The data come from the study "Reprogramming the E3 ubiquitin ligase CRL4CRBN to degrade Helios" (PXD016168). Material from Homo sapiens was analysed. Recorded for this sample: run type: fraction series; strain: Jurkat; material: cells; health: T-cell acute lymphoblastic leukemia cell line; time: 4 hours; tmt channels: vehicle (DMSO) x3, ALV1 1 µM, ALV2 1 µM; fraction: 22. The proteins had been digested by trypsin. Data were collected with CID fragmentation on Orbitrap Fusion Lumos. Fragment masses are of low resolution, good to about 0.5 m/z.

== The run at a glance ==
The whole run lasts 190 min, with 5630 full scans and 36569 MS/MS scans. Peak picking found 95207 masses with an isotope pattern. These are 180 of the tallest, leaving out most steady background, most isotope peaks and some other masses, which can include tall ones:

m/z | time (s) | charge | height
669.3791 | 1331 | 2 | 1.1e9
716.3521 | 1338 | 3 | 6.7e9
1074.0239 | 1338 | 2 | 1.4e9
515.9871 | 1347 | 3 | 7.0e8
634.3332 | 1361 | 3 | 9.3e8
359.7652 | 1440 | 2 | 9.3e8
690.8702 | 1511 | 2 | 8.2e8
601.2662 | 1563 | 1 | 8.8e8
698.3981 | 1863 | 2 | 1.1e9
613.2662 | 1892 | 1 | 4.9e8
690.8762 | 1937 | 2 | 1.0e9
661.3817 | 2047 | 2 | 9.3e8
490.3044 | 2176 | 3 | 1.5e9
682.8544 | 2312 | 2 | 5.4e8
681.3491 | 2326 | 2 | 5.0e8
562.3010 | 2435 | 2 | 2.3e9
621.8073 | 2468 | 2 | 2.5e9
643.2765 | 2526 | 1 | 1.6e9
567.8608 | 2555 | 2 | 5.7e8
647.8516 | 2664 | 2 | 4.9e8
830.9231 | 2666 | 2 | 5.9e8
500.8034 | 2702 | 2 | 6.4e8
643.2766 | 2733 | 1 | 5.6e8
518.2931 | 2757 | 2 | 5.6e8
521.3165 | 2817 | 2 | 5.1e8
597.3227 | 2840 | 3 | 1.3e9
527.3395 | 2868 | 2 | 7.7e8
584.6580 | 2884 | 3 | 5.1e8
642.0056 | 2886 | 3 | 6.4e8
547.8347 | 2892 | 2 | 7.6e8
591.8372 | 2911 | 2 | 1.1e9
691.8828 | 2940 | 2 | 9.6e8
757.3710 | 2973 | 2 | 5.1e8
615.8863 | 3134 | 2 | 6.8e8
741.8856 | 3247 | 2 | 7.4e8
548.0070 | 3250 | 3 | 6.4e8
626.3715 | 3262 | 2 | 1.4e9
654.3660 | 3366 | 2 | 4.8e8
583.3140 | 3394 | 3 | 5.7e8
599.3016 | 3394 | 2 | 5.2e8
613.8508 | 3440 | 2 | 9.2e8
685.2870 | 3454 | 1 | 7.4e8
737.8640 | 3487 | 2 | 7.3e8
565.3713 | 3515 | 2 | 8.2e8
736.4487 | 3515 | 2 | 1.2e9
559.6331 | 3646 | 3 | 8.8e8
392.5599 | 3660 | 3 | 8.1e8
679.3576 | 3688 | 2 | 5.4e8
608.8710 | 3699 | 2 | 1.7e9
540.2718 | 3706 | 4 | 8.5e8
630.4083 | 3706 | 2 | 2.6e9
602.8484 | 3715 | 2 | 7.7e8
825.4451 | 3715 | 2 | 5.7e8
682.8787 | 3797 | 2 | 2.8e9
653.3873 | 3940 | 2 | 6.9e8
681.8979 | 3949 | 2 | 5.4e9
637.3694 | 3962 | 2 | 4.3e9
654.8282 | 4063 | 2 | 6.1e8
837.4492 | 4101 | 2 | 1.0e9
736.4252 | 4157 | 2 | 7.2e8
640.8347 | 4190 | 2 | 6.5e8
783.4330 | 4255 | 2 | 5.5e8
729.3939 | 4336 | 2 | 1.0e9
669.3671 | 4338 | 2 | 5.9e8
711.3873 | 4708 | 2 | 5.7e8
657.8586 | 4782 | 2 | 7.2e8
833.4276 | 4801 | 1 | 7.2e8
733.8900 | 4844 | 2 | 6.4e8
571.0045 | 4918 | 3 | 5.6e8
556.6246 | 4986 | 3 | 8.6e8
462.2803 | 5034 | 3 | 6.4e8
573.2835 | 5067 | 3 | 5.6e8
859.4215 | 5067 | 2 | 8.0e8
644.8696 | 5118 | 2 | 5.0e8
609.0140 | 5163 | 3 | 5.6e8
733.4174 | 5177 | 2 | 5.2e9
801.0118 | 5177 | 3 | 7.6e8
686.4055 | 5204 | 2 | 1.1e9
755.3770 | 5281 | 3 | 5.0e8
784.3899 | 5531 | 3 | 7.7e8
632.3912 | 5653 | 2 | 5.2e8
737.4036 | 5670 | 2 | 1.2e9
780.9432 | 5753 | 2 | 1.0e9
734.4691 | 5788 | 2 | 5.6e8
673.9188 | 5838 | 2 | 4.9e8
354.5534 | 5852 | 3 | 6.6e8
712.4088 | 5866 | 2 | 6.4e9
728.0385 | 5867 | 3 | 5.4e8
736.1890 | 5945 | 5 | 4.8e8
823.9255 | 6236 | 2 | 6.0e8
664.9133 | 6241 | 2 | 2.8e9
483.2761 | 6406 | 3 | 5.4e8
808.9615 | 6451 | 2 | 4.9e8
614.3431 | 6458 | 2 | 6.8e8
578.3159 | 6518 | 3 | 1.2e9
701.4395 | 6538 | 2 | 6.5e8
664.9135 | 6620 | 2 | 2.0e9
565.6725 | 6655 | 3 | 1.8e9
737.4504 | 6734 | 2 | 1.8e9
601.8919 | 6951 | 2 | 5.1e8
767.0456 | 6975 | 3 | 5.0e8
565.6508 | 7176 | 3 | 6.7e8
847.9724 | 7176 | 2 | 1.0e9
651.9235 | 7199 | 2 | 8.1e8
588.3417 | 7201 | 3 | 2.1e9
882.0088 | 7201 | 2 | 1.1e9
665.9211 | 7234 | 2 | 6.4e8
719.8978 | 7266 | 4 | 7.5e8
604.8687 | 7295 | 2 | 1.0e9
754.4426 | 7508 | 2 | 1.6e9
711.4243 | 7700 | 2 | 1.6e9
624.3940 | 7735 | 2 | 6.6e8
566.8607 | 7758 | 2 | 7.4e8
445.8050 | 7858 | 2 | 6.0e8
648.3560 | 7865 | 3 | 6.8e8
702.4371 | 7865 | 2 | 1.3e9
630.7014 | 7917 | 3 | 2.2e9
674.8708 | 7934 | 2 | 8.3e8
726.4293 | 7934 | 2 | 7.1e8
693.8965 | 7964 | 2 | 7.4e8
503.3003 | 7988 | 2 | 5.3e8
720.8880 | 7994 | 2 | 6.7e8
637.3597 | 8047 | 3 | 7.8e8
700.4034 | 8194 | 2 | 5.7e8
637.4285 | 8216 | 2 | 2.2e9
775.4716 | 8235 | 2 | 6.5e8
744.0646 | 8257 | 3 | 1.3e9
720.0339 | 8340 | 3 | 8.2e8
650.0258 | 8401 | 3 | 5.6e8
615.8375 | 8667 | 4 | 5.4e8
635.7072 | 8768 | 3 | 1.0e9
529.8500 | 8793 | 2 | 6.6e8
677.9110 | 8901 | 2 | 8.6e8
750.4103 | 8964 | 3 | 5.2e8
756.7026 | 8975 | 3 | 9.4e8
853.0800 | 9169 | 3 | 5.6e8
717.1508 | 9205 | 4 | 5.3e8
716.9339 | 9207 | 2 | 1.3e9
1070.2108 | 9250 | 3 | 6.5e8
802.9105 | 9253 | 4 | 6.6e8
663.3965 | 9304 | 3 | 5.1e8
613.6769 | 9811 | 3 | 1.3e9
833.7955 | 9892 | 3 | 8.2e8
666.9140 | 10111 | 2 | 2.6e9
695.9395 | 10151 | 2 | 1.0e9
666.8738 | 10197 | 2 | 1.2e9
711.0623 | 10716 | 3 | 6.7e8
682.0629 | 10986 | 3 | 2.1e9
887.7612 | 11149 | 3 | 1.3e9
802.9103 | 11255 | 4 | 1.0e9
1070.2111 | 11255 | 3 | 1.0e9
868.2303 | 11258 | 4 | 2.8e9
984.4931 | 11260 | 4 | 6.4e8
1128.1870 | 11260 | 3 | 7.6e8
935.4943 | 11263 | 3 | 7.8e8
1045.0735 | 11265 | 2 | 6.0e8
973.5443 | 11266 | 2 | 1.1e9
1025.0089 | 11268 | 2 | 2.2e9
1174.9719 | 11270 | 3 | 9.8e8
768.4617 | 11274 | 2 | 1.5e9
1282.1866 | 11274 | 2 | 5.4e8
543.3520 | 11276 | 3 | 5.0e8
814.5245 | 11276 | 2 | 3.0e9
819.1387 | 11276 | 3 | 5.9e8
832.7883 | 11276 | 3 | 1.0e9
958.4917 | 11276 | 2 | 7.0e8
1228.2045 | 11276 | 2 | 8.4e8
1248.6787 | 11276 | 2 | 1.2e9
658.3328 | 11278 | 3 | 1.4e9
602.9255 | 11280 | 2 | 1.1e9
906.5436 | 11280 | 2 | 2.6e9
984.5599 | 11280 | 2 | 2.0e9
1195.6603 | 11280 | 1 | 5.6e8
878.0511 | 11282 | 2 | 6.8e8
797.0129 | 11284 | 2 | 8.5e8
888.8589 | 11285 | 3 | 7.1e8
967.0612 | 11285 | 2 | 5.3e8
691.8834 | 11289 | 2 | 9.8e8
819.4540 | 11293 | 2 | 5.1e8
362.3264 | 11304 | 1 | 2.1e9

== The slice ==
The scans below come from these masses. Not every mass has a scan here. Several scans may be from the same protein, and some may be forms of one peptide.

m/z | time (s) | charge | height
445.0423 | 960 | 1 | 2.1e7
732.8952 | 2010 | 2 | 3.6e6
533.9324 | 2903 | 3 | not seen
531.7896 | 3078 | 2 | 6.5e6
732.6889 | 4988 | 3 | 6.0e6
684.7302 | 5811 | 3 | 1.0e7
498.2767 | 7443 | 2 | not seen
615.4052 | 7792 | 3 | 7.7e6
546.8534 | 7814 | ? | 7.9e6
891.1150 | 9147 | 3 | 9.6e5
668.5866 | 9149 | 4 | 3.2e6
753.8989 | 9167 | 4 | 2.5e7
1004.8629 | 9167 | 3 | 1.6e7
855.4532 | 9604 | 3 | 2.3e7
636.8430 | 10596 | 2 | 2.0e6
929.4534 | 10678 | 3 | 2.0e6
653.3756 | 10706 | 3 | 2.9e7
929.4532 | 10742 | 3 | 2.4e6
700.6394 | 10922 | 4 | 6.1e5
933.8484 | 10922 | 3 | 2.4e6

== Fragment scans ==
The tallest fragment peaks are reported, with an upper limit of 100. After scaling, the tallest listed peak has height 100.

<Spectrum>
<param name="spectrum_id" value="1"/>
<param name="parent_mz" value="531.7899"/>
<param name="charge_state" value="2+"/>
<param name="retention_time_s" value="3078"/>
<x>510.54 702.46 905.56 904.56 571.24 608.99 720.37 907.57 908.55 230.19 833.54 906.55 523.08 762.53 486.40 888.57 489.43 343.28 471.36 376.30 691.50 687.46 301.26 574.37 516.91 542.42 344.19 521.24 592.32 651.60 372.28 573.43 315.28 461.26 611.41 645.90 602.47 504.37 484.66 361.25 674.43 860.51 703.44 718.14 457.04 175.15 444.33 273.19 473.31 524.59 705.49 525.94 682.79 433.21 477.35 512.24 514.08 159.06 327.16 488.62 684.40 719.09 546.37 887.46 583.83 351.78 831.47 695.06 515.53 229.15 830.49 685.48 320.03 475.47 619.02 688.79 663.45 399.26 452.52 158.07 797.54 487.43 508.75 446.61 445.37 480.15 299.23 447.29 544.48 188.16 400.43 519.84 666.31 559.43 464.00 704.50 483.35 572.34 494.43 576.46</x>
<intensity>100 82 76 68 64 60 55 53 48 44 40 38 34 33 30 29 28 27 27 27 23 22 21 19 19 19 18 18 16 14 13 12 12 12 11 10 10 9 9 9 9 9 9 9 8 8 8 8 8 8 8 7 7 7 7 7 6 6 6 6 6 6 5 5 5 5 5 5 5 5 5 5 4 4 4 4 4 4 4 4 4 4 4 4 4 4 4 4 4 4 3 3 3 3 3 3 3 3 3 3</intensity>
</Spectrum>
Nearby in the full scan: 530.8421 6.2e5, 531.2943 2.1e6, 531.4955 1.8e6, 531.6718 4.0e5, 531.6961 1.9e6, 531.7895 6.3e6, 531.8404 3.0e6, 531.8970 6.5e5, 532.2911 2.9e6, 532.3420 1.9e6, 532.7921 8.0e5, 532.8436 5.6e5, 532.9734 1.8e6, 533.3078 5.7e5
Peptide: [TMT6plex]-AAMAQWR
Conf.: 0.85
Other contenders: another sequence or form, probability 0.15
Source protein: ATP-dependent RNA helicase DDX54 (DDX54, Q8TDD1)
Peak labels:
* 159.06 = immonium W
* 175.15 = y1
* 273.19 = a1
* 301.26 = b1
* 343.28 = y2-H2O
* 361.25 = y2
* 372.28 = b2
* 471.36 = y3-H2O
* 475.47 = a3
* 489.43 = y3
* 523.08 = prec-H2O^2
* 574.37 = b4
* 674.43 = y5-NH3 or a5
* 684.40 = b5-H2O
* 691.50 = y5
* 702.46 = b5
* 703.44 = b5 13C
* 762.53 = y6
* 888.57 = b6

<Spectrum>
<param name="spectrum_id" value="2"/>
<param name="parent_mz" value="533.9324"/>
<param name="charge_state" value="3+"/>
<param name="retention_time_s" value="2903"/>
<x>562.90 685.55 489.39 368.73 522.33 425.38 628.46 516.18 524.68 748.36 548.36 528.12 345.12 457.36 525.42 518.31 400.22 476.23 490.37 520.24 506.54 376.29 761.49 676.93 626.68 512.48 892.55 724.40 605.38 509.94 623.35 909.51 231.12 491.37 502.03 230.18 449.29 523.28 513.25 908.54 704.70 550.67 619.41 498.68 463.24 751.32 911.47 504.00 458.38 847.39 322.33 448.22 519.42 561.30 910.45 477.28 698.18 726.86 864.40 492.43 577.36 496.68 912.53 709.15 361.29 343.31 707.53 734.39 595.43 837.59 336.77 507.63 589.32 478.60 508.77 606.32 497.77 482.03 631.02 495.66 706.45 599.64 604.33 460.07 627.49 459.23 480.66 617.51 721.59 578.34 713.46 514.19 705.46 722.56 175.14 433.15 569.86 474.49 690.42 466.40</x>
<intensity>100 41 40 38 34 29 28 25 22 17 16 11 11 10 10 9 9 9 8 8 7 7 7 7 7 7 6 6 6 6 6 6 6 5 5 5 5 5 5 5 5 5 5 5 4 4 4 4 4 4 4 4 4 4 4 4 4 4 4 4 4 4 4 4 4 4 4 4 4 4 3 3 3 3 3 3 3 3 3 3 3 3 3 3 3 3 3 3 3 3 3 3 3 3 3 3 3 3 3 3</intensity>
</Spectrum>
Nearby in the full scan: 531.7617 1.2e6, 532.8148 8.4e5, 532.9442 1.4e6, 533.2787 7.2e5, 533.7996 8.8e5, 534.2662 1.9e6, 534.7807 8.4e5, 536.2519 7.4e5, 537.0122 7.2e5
Peptide: DDNMFQIGK[TMT6plex]M[Oxidation]R
Conf.: 0.99
Other contenders: n/a
Source protein: Activated RNA polymerase II transcriptional coactivator p15 (SUB1, P53999)
Peak labels:
* 175.14 = y1
* 231.12 = b2
* 345.12 = b3
* 368.73 = y4^2
* 425.38 = y5^2
* 457.36 = y9^3
* 476.23 = b4
* 489.39 = y6^2
* 528.12 = prec-H2O^3
* 562.90 = y7^2
* 628.46 = y8^2
* 685.55 = y9^2
* 751.32 = b6
* 864.40 = b7

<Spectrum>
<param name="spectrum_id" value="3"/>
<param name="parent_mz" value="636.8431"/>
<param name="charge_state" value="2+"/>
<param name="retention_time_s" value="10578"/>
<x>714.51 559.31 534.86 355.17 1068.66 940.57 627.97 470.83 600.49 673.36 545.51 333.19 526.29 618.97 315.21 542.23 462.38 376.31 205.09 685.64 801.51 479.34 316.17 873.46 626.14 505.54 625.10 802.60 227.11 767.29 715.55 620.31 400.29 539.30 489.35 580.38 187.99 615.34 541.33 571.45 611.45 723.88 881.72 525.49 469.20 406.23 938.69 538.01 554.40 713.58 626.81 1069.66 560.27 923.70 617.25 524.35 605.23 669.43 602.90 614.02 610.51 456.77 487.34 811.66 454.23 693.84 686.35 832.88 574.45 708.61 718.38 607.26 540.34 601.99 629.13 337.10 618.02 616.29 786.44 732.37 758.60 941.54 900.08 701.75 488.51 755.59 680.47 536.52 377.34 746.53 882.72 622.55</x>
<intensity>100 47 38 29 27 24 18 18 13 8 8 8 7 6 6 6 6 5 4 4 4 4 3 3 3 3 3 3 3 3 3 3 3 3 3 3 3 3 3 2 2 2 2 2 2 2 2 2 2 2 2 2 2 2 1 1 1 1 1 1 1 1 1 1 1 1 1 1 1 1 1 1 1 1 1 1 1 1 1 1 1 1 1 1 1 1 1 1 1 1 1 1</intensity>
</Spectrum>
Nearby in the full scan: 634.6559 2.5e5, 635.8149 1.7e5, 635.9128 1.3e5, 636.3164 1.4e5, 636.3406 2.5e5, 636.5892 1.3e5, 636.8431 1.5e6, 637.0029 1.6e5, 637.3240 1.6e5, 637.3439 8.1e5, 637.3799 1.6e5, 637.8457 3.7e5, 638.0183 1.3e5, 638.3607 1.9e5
Peptide: [TMT6plex]-GISLNPEQW
Conf.: 0.99
Other contenders: n/a
Source protein: Activated RNA polymerase II transcriptional coactivator p15 (SUB1, P53999)
Peak labels:
* 205.09 = y1
* 315.21 = y2-H2O
* 333.19 = y2
* 400.29 = b2
* 462.38 = y3
* 541.33 = y4-H2O
* 542.23 = y4-NH3
* 559.31 = y4
* 560.27 = y4 13C
* 600.49 = b4
* 627.97 = prec-H2O^2
* 673.36 = y5
* 714.51 = b5
* 715.55 = b5 13C
* 873.46 = y7
* 940.57 = b7
* 941.54 = b7 13C
* 1068.66 = b8
* 1069.66 = b8 13C

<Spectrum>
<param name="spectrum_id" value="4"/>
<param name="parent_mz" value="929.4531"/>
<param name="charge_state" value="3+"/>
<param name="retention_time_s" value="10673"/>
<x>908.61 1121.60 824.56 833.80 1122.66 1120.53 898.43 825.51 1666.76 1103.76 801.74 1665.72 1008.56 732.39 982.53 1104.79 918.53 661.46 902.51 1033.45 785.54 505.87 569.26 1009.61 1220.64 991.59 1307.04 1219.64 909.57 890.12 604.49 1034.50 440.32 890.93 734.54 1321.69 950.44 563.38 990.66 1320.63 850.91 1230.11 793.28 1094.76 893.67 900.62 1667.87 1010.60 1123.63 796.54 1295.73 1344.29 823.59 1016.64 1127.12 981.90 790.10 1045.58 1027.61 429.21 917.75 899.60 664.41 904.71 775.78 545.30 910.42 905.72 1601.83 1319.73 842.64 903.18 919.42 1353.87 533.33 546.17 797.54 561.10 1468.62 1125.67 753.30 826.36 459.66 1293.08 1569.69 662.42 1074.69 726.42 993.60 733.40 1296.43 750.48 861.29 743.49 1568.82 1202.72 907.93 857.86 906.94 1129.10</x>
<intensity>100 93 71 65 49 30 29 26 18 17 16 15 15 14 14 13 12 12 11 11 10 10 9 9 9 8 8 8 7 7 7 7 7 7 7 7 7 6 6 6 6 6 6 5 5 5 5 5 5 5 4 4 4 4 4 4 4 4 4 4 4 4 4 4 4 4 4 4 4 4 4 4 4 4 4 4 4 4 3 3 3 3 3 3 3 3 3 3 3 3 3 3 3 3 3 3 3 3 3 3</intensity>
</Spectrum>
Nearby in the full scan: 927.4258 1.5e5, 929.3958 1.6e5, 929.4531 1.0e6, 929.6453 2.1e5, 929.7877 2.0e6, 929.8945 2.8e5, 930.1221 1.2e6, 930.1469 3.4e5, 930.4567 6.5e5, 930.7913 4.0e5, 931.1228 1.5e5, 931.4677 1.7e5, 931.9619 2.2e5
Peptide: [TMT6plex]-VFGAGYPSLPTM[Oxidation]TVSDWYEQHR
Conf.: 0.99
Other contenders: n/a
Source protein: Immunoglobulin-binding protein 1 (IGBP1, P78318)
Peak labels:
* 440.32 = y3
* 533.33 = b3
* 569.26 = y4
* 604.49 = b4
* 661.46 = b5
* 662.42 = b5 13C
* 732.39 = y5
* 733.40 = y5 13C
* 824.56 = b6
* 825.51 = b6 13C
* 833.80 = y13^2 or b14^2
* 890.12 = y14^2
* 918.53 = y6
* 919.42 = y6 13C
* 1008.56 = b8
* 1009.61 = b8 13C
* 1033.45 = y7
* 1034.50 = y7 13C
* 1120.53 = y8
* 1121.60 = b9
* 1122.66 = b9 13C
* 1219.64 = y9
* 1220.64 = y21-H2O^2
* 1319.73 = b11
* 1320.63 = y10
* 1568.82 = y12
* 1569.69 = y12 13C
* 1665.72 = y13
* 1666.76 = b14
* 1667.87 = b14 13C

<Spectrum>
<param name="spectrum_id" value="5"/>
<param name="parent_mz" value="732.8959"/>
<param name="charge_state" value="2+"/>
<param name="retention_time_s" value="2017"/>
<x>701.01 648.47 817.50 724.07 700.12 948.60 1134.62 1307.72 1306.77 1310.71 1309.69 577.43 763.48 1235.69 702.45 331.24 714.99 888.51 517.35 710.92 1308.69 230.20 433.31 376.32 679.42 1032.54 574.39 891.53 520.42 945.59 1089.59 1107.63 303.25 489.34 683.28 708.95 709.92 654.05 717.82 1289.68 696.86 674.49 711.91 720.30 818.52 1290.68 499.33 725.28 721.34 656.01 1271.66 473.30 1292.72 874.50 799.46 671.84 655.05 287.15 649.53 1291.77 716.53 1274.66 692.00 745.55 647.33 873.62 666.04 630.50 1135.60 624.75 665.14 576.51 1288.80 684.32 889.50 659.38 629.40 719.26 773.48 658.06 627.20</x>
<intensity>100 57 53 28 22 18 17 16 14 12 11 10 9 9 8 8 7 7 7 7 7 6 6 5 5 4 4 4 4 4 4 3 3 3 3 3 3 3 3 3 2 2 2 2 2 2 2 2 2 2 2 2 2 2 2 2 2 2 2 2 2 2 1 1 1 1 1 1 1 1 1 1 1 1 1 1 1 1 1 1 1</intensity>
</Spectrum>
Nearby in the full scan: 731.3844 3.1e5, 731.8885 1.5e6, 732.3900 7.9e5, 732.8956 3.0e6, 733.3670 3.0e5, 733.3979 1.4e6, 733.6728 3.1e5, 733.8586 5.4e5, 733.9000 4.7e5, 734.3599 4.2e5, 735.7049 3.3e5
Peptide: [TMT6plex]-TWGQDAGSGK[TMT6plex]
Conf.: 0.99
Other contenders: n/a
Source protein: E3 ubiquitin-protein ligase Jade-2 (JADE2, Q9NQC1)
Peak labels:
* 303.25 = a1
* 331.24 = b1
* 376.32 = y1
* 433.31 = y2
* 489.34 = a2
* 517.35 = b2
* 520.42 = y3
* 574.39 = b3
* 577.43 = y4
* 648.47 = y5
* 649.53 = y5 13C
* 674.49 = a4
* 702.45 = b4
* 724.07 = prec-H2O^2
* 763.48 = y6
* 817.50 = b5
* 818.52 = b5 13C
* 888.51 = b6
* 889.50 = b6 13C
* 891.53 = y7
* 945.59 = b7
* 948.60 = y8
* 1032.54 = b8
* 1089.59 = b9
* 1134.62 = y9
* 1135.60 = y9 13C

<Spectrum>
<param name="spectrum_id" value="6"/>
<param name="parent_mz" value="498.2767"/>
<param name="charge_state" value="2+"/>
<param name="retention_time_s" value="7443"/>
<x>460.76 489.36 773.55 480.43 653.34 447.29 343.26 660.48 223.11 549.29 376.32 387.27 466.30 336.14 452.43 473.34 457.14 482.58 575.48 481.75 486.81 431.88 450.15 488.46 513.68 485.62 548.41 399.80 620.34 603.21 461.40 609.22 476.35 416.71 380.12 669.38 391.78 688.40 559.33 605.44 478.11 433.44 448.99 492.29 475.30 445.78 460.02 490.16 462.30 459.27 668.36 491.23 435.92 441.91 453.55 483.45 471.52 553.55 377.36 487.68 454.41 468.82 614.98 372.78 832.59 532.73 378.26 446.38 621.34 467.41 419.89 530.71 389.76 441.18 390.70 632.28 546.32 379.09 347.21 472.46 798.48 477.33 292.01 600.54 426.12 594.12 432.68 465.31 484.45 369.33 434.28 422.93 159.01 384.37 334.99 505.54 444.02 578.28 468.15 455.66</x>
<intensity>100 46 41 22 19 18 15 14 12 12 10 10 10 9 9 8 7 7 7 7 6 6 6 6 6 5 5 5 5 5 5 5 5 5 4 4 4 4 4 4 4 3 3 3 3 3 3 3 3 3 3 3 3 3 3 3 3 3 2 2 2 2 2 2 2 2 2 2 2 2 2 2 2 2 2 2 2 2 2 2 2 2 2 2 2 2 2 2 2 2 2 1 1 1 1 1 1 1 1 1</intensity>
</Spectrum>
Peptide: no peptide assigned

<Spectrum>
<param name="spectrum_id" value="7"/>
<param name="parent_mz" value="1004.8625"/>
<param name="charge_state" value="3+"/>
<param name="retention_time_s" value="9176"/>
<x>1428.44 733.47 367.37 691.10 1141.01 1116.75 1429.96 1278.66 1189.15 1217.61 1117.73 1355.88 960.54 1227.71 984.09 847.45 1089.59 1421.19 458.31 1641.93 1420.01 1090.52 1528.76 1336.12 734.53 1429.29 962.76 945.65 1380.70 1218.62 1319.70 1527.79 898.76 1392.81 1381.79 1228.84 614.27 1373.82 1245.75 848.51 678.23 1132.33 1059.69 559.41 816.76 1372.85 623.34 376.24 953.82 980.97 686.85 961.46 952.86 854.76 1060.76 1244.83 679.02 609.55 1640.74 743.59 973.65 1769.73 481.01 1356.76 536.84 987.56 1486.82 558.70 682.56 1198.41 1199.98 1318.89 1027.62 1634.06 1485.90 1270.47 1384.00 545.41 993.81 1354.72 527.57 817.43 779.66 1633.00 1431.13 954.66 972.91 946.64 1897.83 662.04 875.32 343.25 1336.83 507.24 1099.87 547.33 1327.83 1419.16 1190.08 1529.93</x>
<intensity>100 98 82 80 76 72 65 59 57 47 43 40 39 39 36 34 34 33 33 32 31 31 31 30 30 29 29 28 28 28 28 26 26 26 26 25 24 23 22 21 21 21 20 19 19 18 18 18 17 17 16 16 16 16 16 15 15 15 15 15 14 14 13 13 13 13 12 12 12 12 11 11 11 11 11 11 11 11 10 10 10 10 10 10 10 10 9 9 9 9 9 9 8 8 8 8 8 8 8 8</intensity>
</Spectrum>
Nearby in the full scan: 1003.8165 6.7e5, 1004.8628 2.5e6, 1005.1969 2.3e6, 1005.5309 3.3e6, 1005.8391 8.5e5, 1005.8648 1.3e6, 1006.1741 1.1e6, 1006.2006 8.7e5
Peptide: [TMT6plex]-IDC[Carbamidomethyl]DNLEQYFIQQGGGPDK[TMT6plex]K[TMT6plex]
Conf.: 0.99
Other contenders: n/a
Source protein: ATP-dependent RNA helicase DDX1 (DDX1, Q92499)
Peak labels:
* 343.25 = b1
* 367.37 = y2^2 or b4^2
* 376.24 = y1
* 458.31 = b2
* 545.41 = y11^3 or b7^2
* 691.10 = b9^2
* 733.47 = b4 or y2
* 743.59 = y10^2
* 847.45 = b5
* 848.51 = b5 13C
* 898.76 = y12^2
* 945.65 = y4
* 946.64 = y4 13C
* 960.54 = b6
* 961.46 = b6 13C
* 962.76 = y13^2
* 1059.69 = y6
* 1060.76 = y6 13C
* 1089.59 = b7
* 1116.75 = y7
* 1117.73 = y7 13C
* 1141.01 = y16^2 or b18^2
* 1198.41 = y17^2
* 1217.61 = b8
* 1218.62 = b8 13C
* 1244.83 = y8
* 1336.12 = y19^2
* 1372.85 = y9
* 1380.70 = b9
* 1381.79 = b9 13C
* 1485.90 = y10
* 1486.82 = y10 13C
* 1527.79 = b10
* 1528.76 = b10 13C
* 1633.00 = y11
* 1634.06 = y11 13C
* 1640.74 = b11

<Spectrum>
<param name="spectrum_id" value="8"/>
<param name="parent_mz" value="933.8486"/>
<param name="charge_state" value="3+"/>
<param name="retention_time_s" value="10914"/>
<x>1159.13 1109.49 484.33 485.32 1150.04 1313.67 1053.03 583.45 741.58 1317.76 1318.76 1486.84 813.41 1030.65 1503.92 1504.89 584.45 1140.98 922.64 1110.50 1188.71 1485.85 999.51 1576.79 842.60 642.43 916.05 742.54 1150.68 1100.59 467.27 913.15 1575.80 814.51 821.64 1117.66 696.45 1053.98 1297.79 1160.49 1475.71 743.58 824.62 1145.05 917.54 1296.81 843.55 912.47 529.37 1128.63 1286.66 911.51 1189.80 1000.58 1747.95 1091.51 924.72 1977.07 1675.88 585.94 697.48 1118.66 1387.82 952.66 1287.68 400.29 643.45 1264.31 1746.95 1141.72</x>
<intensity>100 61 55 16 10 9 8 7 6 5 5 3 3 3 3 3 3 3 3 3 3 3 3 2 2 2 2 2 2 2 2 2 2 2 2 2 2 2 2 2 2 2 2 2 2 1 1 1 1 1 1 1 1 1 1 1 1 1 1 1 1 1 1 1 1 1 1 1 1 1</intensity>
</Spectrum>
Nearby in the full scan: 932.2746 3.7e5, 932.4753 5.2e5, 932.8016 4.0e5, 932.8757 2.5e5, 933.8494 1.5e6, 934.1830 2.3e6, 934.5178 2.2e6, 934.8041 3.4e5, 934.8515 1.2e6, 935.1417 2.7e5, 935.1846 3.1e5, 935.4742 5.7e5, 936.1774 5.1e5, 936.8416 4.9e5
Peptide: [TMT6plex]-AVEIVTSTSAESVDQTQQLVPLVR
Conf.: 0.99
Other contenders: n/a
Source protein: Isoform 6 of Zinc finger protein 638 (ZNF638, Q14966-6)
Peak labels:
* 467.27 = y4-NH3
* 484.33 = y4
* 485.32 = y4 13C
* 583.45 = y5
* 584.45 = y5 13C
* 642.43 = b4
* 643.45 = b4 13C
* 741.58 = b5
* 742.54 = b5 13C
* 842.60 = b6
* 843.55 = b6 13C
* 1030.65 = b8
* 1053.03 = b18^2
* 1109.49 = b19^2
* 1150.04 = b20-H2O^2 or b20-NH3^2
* 1188.71 = b10
* 1189.80 = b10 13C
* 1313.67 = b23^2
* 1317.76 = b11
* 1318.76 = b11 13C
* 1485.85 = b13-H2O
* 1503.92 = b13
* 1504.89 = b13 13C
* 1746.95 = b15
* 1747.95 = b15 13C

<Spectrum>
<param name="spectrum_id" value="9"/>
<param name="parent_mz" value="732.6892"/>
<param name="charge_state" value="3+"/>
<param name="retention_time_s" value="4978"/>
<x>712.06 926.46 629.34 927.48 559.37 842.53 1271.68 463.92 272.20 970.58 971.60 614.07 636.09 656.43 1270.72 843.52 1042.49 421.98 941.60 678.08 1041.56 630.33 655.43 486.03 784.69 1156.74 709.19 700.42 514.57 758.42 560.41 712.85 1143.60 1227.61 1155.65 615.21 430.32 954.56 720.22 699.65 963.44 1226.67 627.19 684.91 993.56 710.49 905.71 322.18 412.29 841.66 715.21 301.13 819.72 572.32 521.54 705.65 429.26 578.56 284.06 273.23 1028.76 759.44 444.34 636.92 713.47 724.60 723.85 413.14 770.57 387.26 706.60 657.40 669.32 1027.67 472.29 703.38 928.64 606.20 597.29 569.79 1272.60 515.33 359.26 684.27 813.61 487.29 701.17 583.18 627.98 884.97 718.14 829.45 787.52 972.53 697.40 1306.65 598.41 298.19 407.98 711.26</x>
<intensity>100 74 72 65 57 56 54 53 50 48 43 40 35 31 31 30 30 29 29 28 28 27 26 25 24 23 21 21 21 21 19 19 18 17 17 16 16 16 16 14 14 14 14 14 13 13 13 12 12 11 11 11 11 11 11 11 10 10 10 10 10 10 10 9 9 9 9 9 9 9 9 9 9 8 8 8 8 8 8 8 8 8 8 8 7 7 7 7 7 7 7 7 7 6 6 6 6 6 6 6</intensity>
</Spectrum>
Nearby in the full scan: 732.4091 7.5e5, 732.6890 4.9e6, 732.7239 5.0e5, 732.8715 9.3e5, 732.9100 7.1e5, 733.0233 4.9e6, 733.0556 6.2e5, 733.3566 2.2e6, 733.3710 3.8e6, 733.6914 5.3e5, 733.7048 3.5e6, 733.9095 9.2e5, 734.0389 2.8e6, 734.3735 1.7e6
Peptide: [TMT6plex]-TLDPWQGQDPAEGGQDPR
Conf.: 0.99
Other contenders: n/a
Source protein: PAS domain-containing serine/threonine-protein kinase (PASK, Q96RG2)
Peak labels:
* 272.20 = y2
* 387.26 = y3
* 444.34 = b2
* 463.92 = y9^2
* 521.54 = y10^2
* 559.37 = b3
* 560.41 = b3 13C
* 572.32 = y5
* 614.07 = y12^2
* 629.34 = y6
* 630.33 = y6 13C
* 636.09 = b9^2
* 656.43 = b4
* 657.40 = b4 13C
* 678.08 = y13^2
* 720.22 = b11^2
* 758.42 = y7
* 759.44 = y7 13C
* 784.69 = b12^2
* 819.72 = y15^2
* 829.45 = y8
* 841.66 = b14^2
* 842.53 = b5
* 843.52 = b5 13C
* 905.71 = b15^2
* 926.46 = y9
* 970.58 = b6
* 1027.67 = b7
* 1041.56 = y10
* 1155.65 = b8
* 1226.67 = y12
* 1270.72 = b9

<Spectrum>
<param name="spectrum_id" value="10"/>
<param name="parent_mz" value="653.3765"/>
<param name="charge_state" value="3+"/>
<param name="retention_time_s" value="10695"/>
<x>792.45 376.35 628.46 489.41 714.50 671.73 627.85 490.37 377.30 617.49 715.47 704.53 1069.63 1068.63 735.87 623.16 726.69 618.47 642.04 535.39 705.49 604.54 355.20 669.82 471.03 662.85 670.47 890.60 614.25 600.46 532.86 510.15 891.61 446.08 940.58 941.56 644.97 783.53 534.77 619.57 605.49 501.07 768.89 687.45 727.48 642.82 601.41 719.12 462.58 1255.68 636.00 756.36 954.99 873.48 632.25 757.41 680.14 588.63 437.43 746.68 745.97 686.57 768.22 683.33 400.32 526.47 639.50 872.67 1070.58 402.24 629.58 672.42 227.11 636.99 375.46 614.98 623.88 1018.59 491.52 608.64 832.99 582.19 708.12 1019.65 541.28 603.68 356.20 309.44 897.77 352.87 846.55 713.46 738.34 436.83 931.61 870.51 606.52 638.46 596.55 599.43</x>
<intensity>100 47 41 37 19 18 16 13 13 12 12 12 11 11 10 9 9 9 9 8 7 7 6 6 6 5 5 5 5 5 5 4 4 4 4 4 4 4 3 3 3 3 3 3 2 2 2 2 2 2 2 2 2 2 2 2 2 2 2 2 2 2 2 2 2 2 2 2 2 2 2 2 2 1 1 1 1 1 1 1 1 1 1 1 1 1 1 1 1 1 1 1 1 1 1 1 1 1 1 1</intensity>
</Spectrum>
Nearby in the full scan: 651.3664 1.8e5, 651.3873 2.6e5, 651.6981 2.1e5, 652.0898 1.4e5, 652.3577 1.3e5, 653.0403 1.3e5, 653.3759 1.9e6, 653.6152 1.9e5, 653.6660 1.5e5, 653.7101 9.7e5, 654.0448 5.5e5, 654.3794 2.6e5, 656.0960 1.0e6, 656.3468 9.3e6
Compared with scan 3, this peptide measures about 685.44 Da heavier. Recurring here: that scan's b5, b7 and b8. Moved by the same mass: that scan's y1 to 890.60 (y5 here).
Peptide: [TMT6plex]-GISLNPEQWSQLK[TMT6plex]
Conf.: 0.99
Other contenders: n/a
Source protein: Activated RNA polymerase II transcriptional coactivator p15 (SUB1, P53999)
Peak labels:
* 376.35 = y1
* 377.30 = y1 13C
* 471.03 = b7^2
* 489.41 = y2
* 490.37 = y2 13C
* 510.15 = y6^2
* 534.77 = b8^2
* 617.49 = y3
* 623.16 = y8^2
* 627.85 = b9^2
* 671.73 = b10^2
* 687.45 = y4-NH3
* 704.53 = y4
* 714.50 = b5
* 726.69 = b11-H2O^2
* 735.87 = b11^2
* 890.60 = y5
* 940.58 = b7
* 1068.63 = b8

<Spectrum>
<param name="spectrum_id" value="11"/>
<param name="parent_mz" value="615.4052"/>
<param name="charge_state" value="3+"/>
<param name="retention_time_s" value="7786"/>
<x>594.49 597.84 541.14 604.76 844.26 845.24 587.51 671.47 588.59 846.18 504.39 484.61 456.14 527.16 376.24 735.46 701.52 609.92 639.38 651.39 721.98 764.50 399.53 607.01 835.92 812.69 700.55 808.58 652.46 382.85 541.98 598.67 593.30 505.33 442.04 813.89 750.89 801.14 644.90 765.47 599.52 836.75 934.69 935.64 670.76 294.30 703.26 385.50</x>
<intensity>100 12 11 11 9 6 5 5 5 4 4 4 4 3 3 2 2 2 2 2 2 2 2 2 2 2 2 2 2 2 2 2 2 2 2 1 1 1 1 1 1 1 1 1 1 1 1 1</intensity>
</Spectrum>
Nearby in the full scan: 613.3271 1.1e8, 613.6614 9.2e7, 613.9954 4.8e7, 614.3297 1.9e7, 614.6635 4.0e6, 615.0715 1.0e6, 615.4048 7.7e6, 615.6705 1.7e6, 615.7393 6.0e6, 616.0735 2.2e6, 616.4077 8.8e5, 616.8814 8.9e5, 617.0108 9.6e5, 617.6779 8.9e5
Peptide: [TMT6plex]-K[TMT6plex]PIIGILM[Oxidation]QK[TMT6plex]
Conf.: 0.99
Other contenders: n/a
Source protein: Gamma-glutamyl hydrolase (GGH, Q92820)
Peak labels:
* 376.24 = y1
* 399.53 = b3^2
* 484.61 = b5^2
* 504.39 = y2
* 505.33 = y2 13C
* 541.14 = b6^2
* 587.51 = b1
* 597.84 = b7^2
* 651.39 = y3
* 764.50 = y4
* 765.47 = y4 13C

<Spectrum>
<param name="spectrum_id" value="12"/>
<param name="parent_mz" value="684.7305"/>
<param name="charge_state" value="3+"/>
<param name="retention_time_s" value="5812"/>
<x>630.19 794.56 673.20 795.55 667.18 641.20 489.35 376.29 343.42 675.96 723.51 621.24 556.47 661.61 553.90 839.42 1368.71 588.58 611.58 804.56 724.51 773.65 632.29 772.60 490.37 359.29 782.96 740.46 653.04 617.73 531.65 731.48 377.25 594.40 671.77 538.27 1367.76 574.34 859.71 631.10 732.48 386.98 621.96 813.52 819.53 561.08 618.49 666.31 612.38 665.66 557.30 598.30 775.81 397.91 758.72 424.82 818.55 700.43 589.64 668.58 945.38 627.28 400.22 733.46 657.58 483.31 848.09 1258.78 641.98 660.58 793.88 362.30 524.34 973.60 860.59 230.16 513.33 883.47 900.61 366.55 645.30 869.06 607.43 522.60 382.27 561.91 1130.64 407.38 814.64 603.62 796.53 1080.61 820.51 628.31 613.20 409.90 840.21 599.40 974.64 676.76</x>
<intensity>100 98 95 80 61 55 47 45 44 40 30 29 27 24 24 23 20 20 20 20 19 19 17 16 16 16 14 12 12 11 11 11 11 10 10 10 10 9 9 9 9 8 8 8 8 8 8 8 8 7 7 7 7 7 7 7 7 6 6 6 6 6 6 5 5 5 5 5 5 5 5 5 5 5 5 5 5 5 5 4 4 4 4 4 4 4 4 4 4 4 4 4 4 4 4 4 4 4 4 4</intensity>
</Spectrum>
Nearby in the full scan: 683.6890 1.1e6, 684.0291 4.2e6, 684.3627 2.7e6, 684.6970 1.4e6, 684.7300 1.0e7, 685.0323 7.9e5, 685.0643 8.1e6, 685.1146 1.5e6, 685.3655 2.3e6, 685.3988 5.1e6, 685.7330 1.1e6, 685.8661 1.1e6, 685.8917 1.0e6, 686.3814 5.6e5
Peptide: [TMT6plex]-EPGPIAPSTNSSPVLK[TMT6plex]
Conf.: 0.99
Other contenders: n/a
Source protein: Separin (ESPL1, Q14674)
Peak labels:
* 343.42 = y4^2
* 359.29 = b1
* 376.29 = y1
* 377.25 = y1 13C
* 386.98 = y5^2
* 489.35 = y2
* 490.37 = y2 13C
* 513.33 = b3
* 531.65 = b9-H2O^2
* 538.27 = y8^2
* 588.58 = y3 or b10-H2O^2
* 630.19 = y10^2
* 641.20 = b11^2
* 665.66 = y11^2
* 723.51 = b5
* 772.60 = y5
* 773.65 = b14-H2O^2
* 794.56 = b6
* 859.71 = y6
* 860.59 = y6 13C
* 973.60 = y7
* 1258.78 = y10
* 1367.76 = b12

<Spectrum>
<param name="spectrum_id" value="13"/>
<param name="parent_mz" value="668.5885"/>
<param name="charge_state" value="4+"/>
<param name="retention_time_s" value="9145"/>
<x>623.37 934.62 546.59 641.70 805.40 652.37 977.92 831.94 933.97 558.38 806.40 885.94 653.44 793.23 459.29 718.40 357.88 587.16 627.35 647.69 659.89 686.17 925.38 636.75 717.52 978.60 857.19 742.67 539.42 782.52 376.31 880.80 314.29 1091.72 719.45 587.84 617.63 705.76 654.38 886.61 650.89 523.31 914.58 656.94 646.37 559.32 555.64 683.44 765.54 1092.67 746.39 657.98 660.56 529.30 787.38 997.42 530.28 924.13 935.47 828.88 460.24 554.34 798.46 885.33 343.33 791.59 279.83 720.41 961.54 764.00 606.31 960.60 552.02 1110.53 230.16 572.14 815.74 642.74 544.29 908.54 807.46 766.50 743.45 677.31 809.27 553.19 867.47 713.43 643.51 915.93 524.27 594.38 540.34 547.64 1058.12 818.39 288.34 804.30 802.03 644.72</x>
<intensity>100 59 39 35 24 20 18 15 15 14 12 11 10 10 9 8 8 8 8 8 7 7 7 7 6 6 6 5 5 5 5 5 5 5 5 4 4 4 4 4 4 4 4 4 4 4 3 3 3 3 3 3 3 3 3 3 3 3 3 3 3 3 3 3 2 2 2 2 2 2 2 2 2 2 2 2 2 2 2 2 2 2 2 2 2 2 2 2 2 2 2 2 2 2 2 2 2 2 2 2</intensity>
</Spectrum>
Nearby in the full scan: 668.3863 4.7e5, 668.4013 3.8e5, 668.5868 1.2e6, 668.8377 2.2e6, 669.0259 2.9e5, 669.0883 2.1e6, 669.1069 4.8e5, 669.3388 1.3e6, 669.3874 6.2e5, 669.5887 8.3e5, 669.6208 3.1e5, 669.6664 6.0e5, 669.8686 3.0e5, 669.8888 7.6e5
Peptide: [TMT6plex]-DNVC[Carbamidomethyl]SPGGATIHALHFLESGGFR
Conf.: 0.99
Other contenders: n/a
Source protein: Pyrroline-5-carboxylate reductase 2 (PYCR2, Q96C36)
Peak labels:
* 459.29 = b2
* 460.24 = b2 13C
* 523.31 = y5
* 558.38 = b3
* 559.32 = b3 13C
* 623.37 = y18^3
* 652.37 = y6
* 653.44 = y6 13C
* 718.40 = b4
* 719.45 = b4 13C
* 765.54 = y7
* 766.50 = y7 13C
* 787.38 = b5-H2O
* 793.23 = y14^2
* 805.40 = b5
* 806.40 = b5 13C
* 885.94 = y17^2
* 933.97 = y18^2
* 977.92 = y19^2

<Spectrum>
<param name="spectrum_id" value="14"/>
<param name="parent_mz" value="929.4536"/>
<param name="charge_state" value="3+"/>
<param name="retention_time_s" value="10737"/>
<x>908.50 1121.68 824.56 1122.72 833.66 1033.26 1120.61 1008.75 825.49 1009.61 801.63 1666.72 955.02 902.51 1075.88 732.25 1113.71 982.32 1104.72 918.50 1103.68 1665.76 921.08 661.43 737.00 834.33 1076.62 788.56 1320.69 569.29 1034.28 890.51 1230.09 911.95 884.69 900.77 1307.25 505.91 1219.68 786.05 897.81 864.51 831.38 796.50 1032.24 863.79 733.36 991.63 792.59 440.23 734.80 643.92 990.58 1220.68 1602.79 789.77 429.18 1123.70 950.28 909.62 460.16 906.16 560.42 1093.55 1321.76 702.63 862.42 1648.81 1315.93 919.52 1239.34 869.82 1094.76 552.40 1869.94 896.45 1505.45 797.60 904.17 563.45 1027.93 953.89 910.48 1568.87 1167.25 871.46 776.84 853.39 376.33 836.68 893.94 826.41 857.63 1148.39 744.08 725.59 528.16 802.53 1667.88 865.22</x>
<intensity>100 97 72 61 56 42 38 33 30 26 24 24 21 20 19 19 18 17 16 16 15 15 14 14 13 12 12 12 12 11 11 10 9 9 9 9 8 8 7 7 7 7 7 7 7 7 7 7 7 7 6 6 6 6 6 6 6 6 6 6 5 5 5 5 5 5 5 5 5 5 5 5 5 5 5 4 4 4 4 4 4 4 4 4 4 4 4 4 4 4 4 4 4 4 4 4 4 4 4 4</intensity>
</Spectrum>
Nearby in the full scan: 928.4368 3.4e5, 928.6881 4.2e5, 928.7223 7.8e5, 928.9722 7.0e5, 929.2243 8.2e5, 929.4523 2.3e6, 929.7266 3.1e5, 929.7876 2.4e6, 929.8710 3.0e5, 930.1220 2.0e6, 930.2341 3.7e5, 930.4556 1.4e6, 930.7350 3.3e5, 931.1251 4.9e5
Same precursor as scan 4. Recurring here: that scan's y5, y6, y7, y8, y9, y10, y12 and y13.
Peptide: [TMT6plex]-VFGAGYPSLPTM[Oxidation]TVSDWYEQHR
Conf.: 0.99
Other contenders: n/a
Source protein: Immunoglobulin-binding protein 1 (IGBP1, P78318)
Peak labels:
* 440.23 = y3
* 569.29 = y4
* 661.43 = b5
* 732.25 = y5
* 733.36 = y5 13C
* 824.56 = b6
* 825.49 = b6 13C
* 833.66 = y13^2
* 834.33 = b14^2
* 918.50 = y6
* 919.52 = y6 13C
* 982.32 = y16^2
* 990.58 = b8-H2O
* 1008.75 = b8
* 1009.61 = b8 13C
* 1033.26 = y7
* 1034.28 = y7 13C
* 1103.68 = b9-H2O
* 1120.61 = y8
* 1121.68 = b9
* 1122.72 = b9 13C
* 1219.68 = y9
* 1220.68 = y9 13C
* 1320.69 = y10
* 1321.76 = y10 13C
* 1568.87 = y12
* 1665.76 = y13
* 1666.72 = b14
* 1667.88 = b14 13C

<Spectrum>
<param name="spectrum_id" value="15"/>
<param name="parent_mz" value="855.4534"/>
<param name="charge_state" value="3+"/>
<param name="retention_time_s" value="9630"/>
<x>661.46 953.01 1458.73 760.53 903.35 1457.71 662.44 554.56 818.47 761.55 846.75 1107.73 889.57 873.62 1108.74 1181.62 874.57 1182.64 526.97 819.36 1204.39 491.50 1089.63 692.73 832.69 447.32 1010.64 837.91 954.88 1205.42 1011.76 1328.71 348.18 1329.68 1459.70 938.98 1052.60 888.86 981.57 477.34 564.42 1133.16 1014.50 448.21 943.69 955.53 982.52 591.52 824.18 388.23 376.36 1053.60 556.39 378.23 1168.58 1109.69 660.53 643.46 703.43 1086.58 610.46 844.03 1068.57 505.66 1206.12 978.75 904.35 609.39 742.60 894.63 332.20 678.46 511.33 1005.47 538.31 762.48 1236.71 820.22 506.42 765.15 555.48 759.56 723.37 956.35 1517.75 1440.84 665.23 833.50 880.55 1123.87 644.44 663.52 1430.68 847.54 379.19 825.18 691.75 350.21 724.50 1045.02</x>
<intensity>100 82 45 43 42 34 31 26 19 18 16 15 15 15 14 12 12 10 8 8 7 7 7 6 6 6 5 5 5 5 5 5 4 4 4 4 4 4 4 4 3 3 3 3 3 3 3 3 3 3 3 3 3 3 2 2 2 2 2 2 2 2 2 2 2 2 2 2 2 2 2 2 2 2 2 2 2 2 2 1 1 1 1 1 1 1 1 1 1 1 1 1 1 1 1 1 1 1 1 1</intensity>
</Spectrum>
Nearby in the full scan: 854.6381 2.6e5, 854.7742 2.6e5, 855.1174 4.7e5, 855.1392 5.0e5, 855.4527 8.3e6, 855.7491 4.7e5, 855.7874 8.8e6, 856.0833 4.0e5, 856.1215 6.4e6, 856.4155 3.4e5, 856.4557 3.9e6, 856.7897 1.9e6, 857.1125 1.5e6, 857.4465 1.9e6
Peptide: [TMT6plex]-ASPAFDYAEFEPHIVPSTK[TMT6plex]
Conf.: 0.99
Other contenders: n/a
Source protein: Surfeit locus protein 2 (SURF2, Q15527)
Peak labels:
* 376.36 = y1
* 388.23 = b2
* 477.34 = y2
* 526.97 = b8^2
* 554.56 = y8^2
* 556.39 = b4
* 564.42 = y3
* 591.52 = b9^2
* 643.46 = y4-H2O
* 661.46 = y4
* 662.44 = y4 13C
* 703.43 = b5
* 760.53 = y5
* 761.55 = y5 13C
* 818.47 = b6
* 819.36 = b6 13C
* 846.75 = b13^2
* 873.62 = y6
* 903.35 = b14^2
* 981.57 = b7
* 1010.64 = y7
* 1052.60 = b8
* 1053.60 = b8 13C
* 1107.73 = y8
* 1181.62 = b9
* 1182.64 = b9 13C
* 1328.71 = b10
* 1329.68 = b10 13C
* 1457.71 = b11

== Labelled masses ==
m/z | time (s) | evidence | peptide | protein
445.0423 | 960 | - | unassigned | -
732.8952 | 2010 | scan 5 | [TMT6plex]-TWGQDAGSGK[TMT6plex] | JADE2
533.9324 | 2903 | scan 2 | DDNMFQIGK[TMT6plex]M[Oxidation]R | SUB1
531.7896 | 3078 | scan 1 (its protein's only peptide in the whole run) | [TMT6plex]-AAMAQWR | DDX54 (rests on one peptide)
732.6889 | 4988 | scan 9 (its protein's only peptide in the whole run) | [TMT6plex]-TLDPWQGQDPAEGGQDPR | PASK (rests on one peptide)
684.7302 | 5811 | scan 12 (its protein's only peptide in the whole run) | [TMT6plex]-EPGPIAPSTNSSPVLK[TMT6plex] | ESPL1 (rests on one peptide)
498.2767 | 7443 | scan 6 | unassigned | -
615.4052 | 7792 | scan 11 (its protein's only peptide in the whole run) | [TMT6plex]-K[TMT6plex]PIIGILM[Oxidation]QK[TMT6plex] | GGH (rests on one peptide)
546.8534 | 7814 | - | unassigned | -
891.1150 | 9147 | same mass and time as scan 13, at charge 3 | [TMT6plex]-DNVC[Carbamidomethyl]SPGGATIHALHFLESGGFR | PYCR2
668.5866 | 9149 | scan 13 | [TMT6plex]-DNVC[Carbamidomethyl]SPGGATIHALHFLESGGFR | PYCR2
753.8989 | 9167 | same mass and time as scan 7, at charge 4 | [TMT6plex]-IDC[Carbamidomethyl]DNLEQYFIQQGGGPDK[TMT6plex]K[TMT6plex] | DDX1
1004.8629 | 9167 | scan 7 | [TMT6plex]-IDC[Carbamidomethyl]DNLEQYFIQQGGGPDK[TMT6plex]K[TMT6plex] | DDX1
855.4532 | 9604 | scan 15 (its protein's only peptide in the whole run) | [TMT6plex]-ASPAFDYAEFEPHIVPSTK[TMT6plex] | SURF2 (rests on one peptide)
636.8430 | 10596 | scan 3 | [TMT6plex]-GISLNPEQW | SUB1
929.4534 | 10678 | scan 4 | [TMT6plex]-VFGAGYPSLPTM[Oxidation]TVSDWYEQHR | IGBP1
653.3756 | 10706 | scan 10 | [TMT6plex]-GISLNPEQWSQLK[TMT6plex] | SUB1
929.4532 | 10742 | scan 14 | [TMT6plex]-VFGAGYPSLPTM[Oxidation]TVSDWYEQHR | IGBP1
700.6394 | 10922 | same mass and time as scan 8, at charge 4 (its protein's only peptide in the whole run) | [TMT6plex]-AVEIVTSTSAESVDQTQQLVPLVR | ZNF638 (rests on one peptide)
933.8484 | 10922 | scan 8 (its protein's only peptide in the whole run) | [TMT6plex]-AVEIVTSTSAESVDQTQQLVPLVR | ZNF638 (rests on one peptide)

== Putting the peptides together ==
- Scans 2, 3 and 10: 3 peptides of Activated RNA polymerase II transcriptional coactivator p15 (SUB1, P53999). These scans cover residues 60-70 and 102-114 of its 127 residues.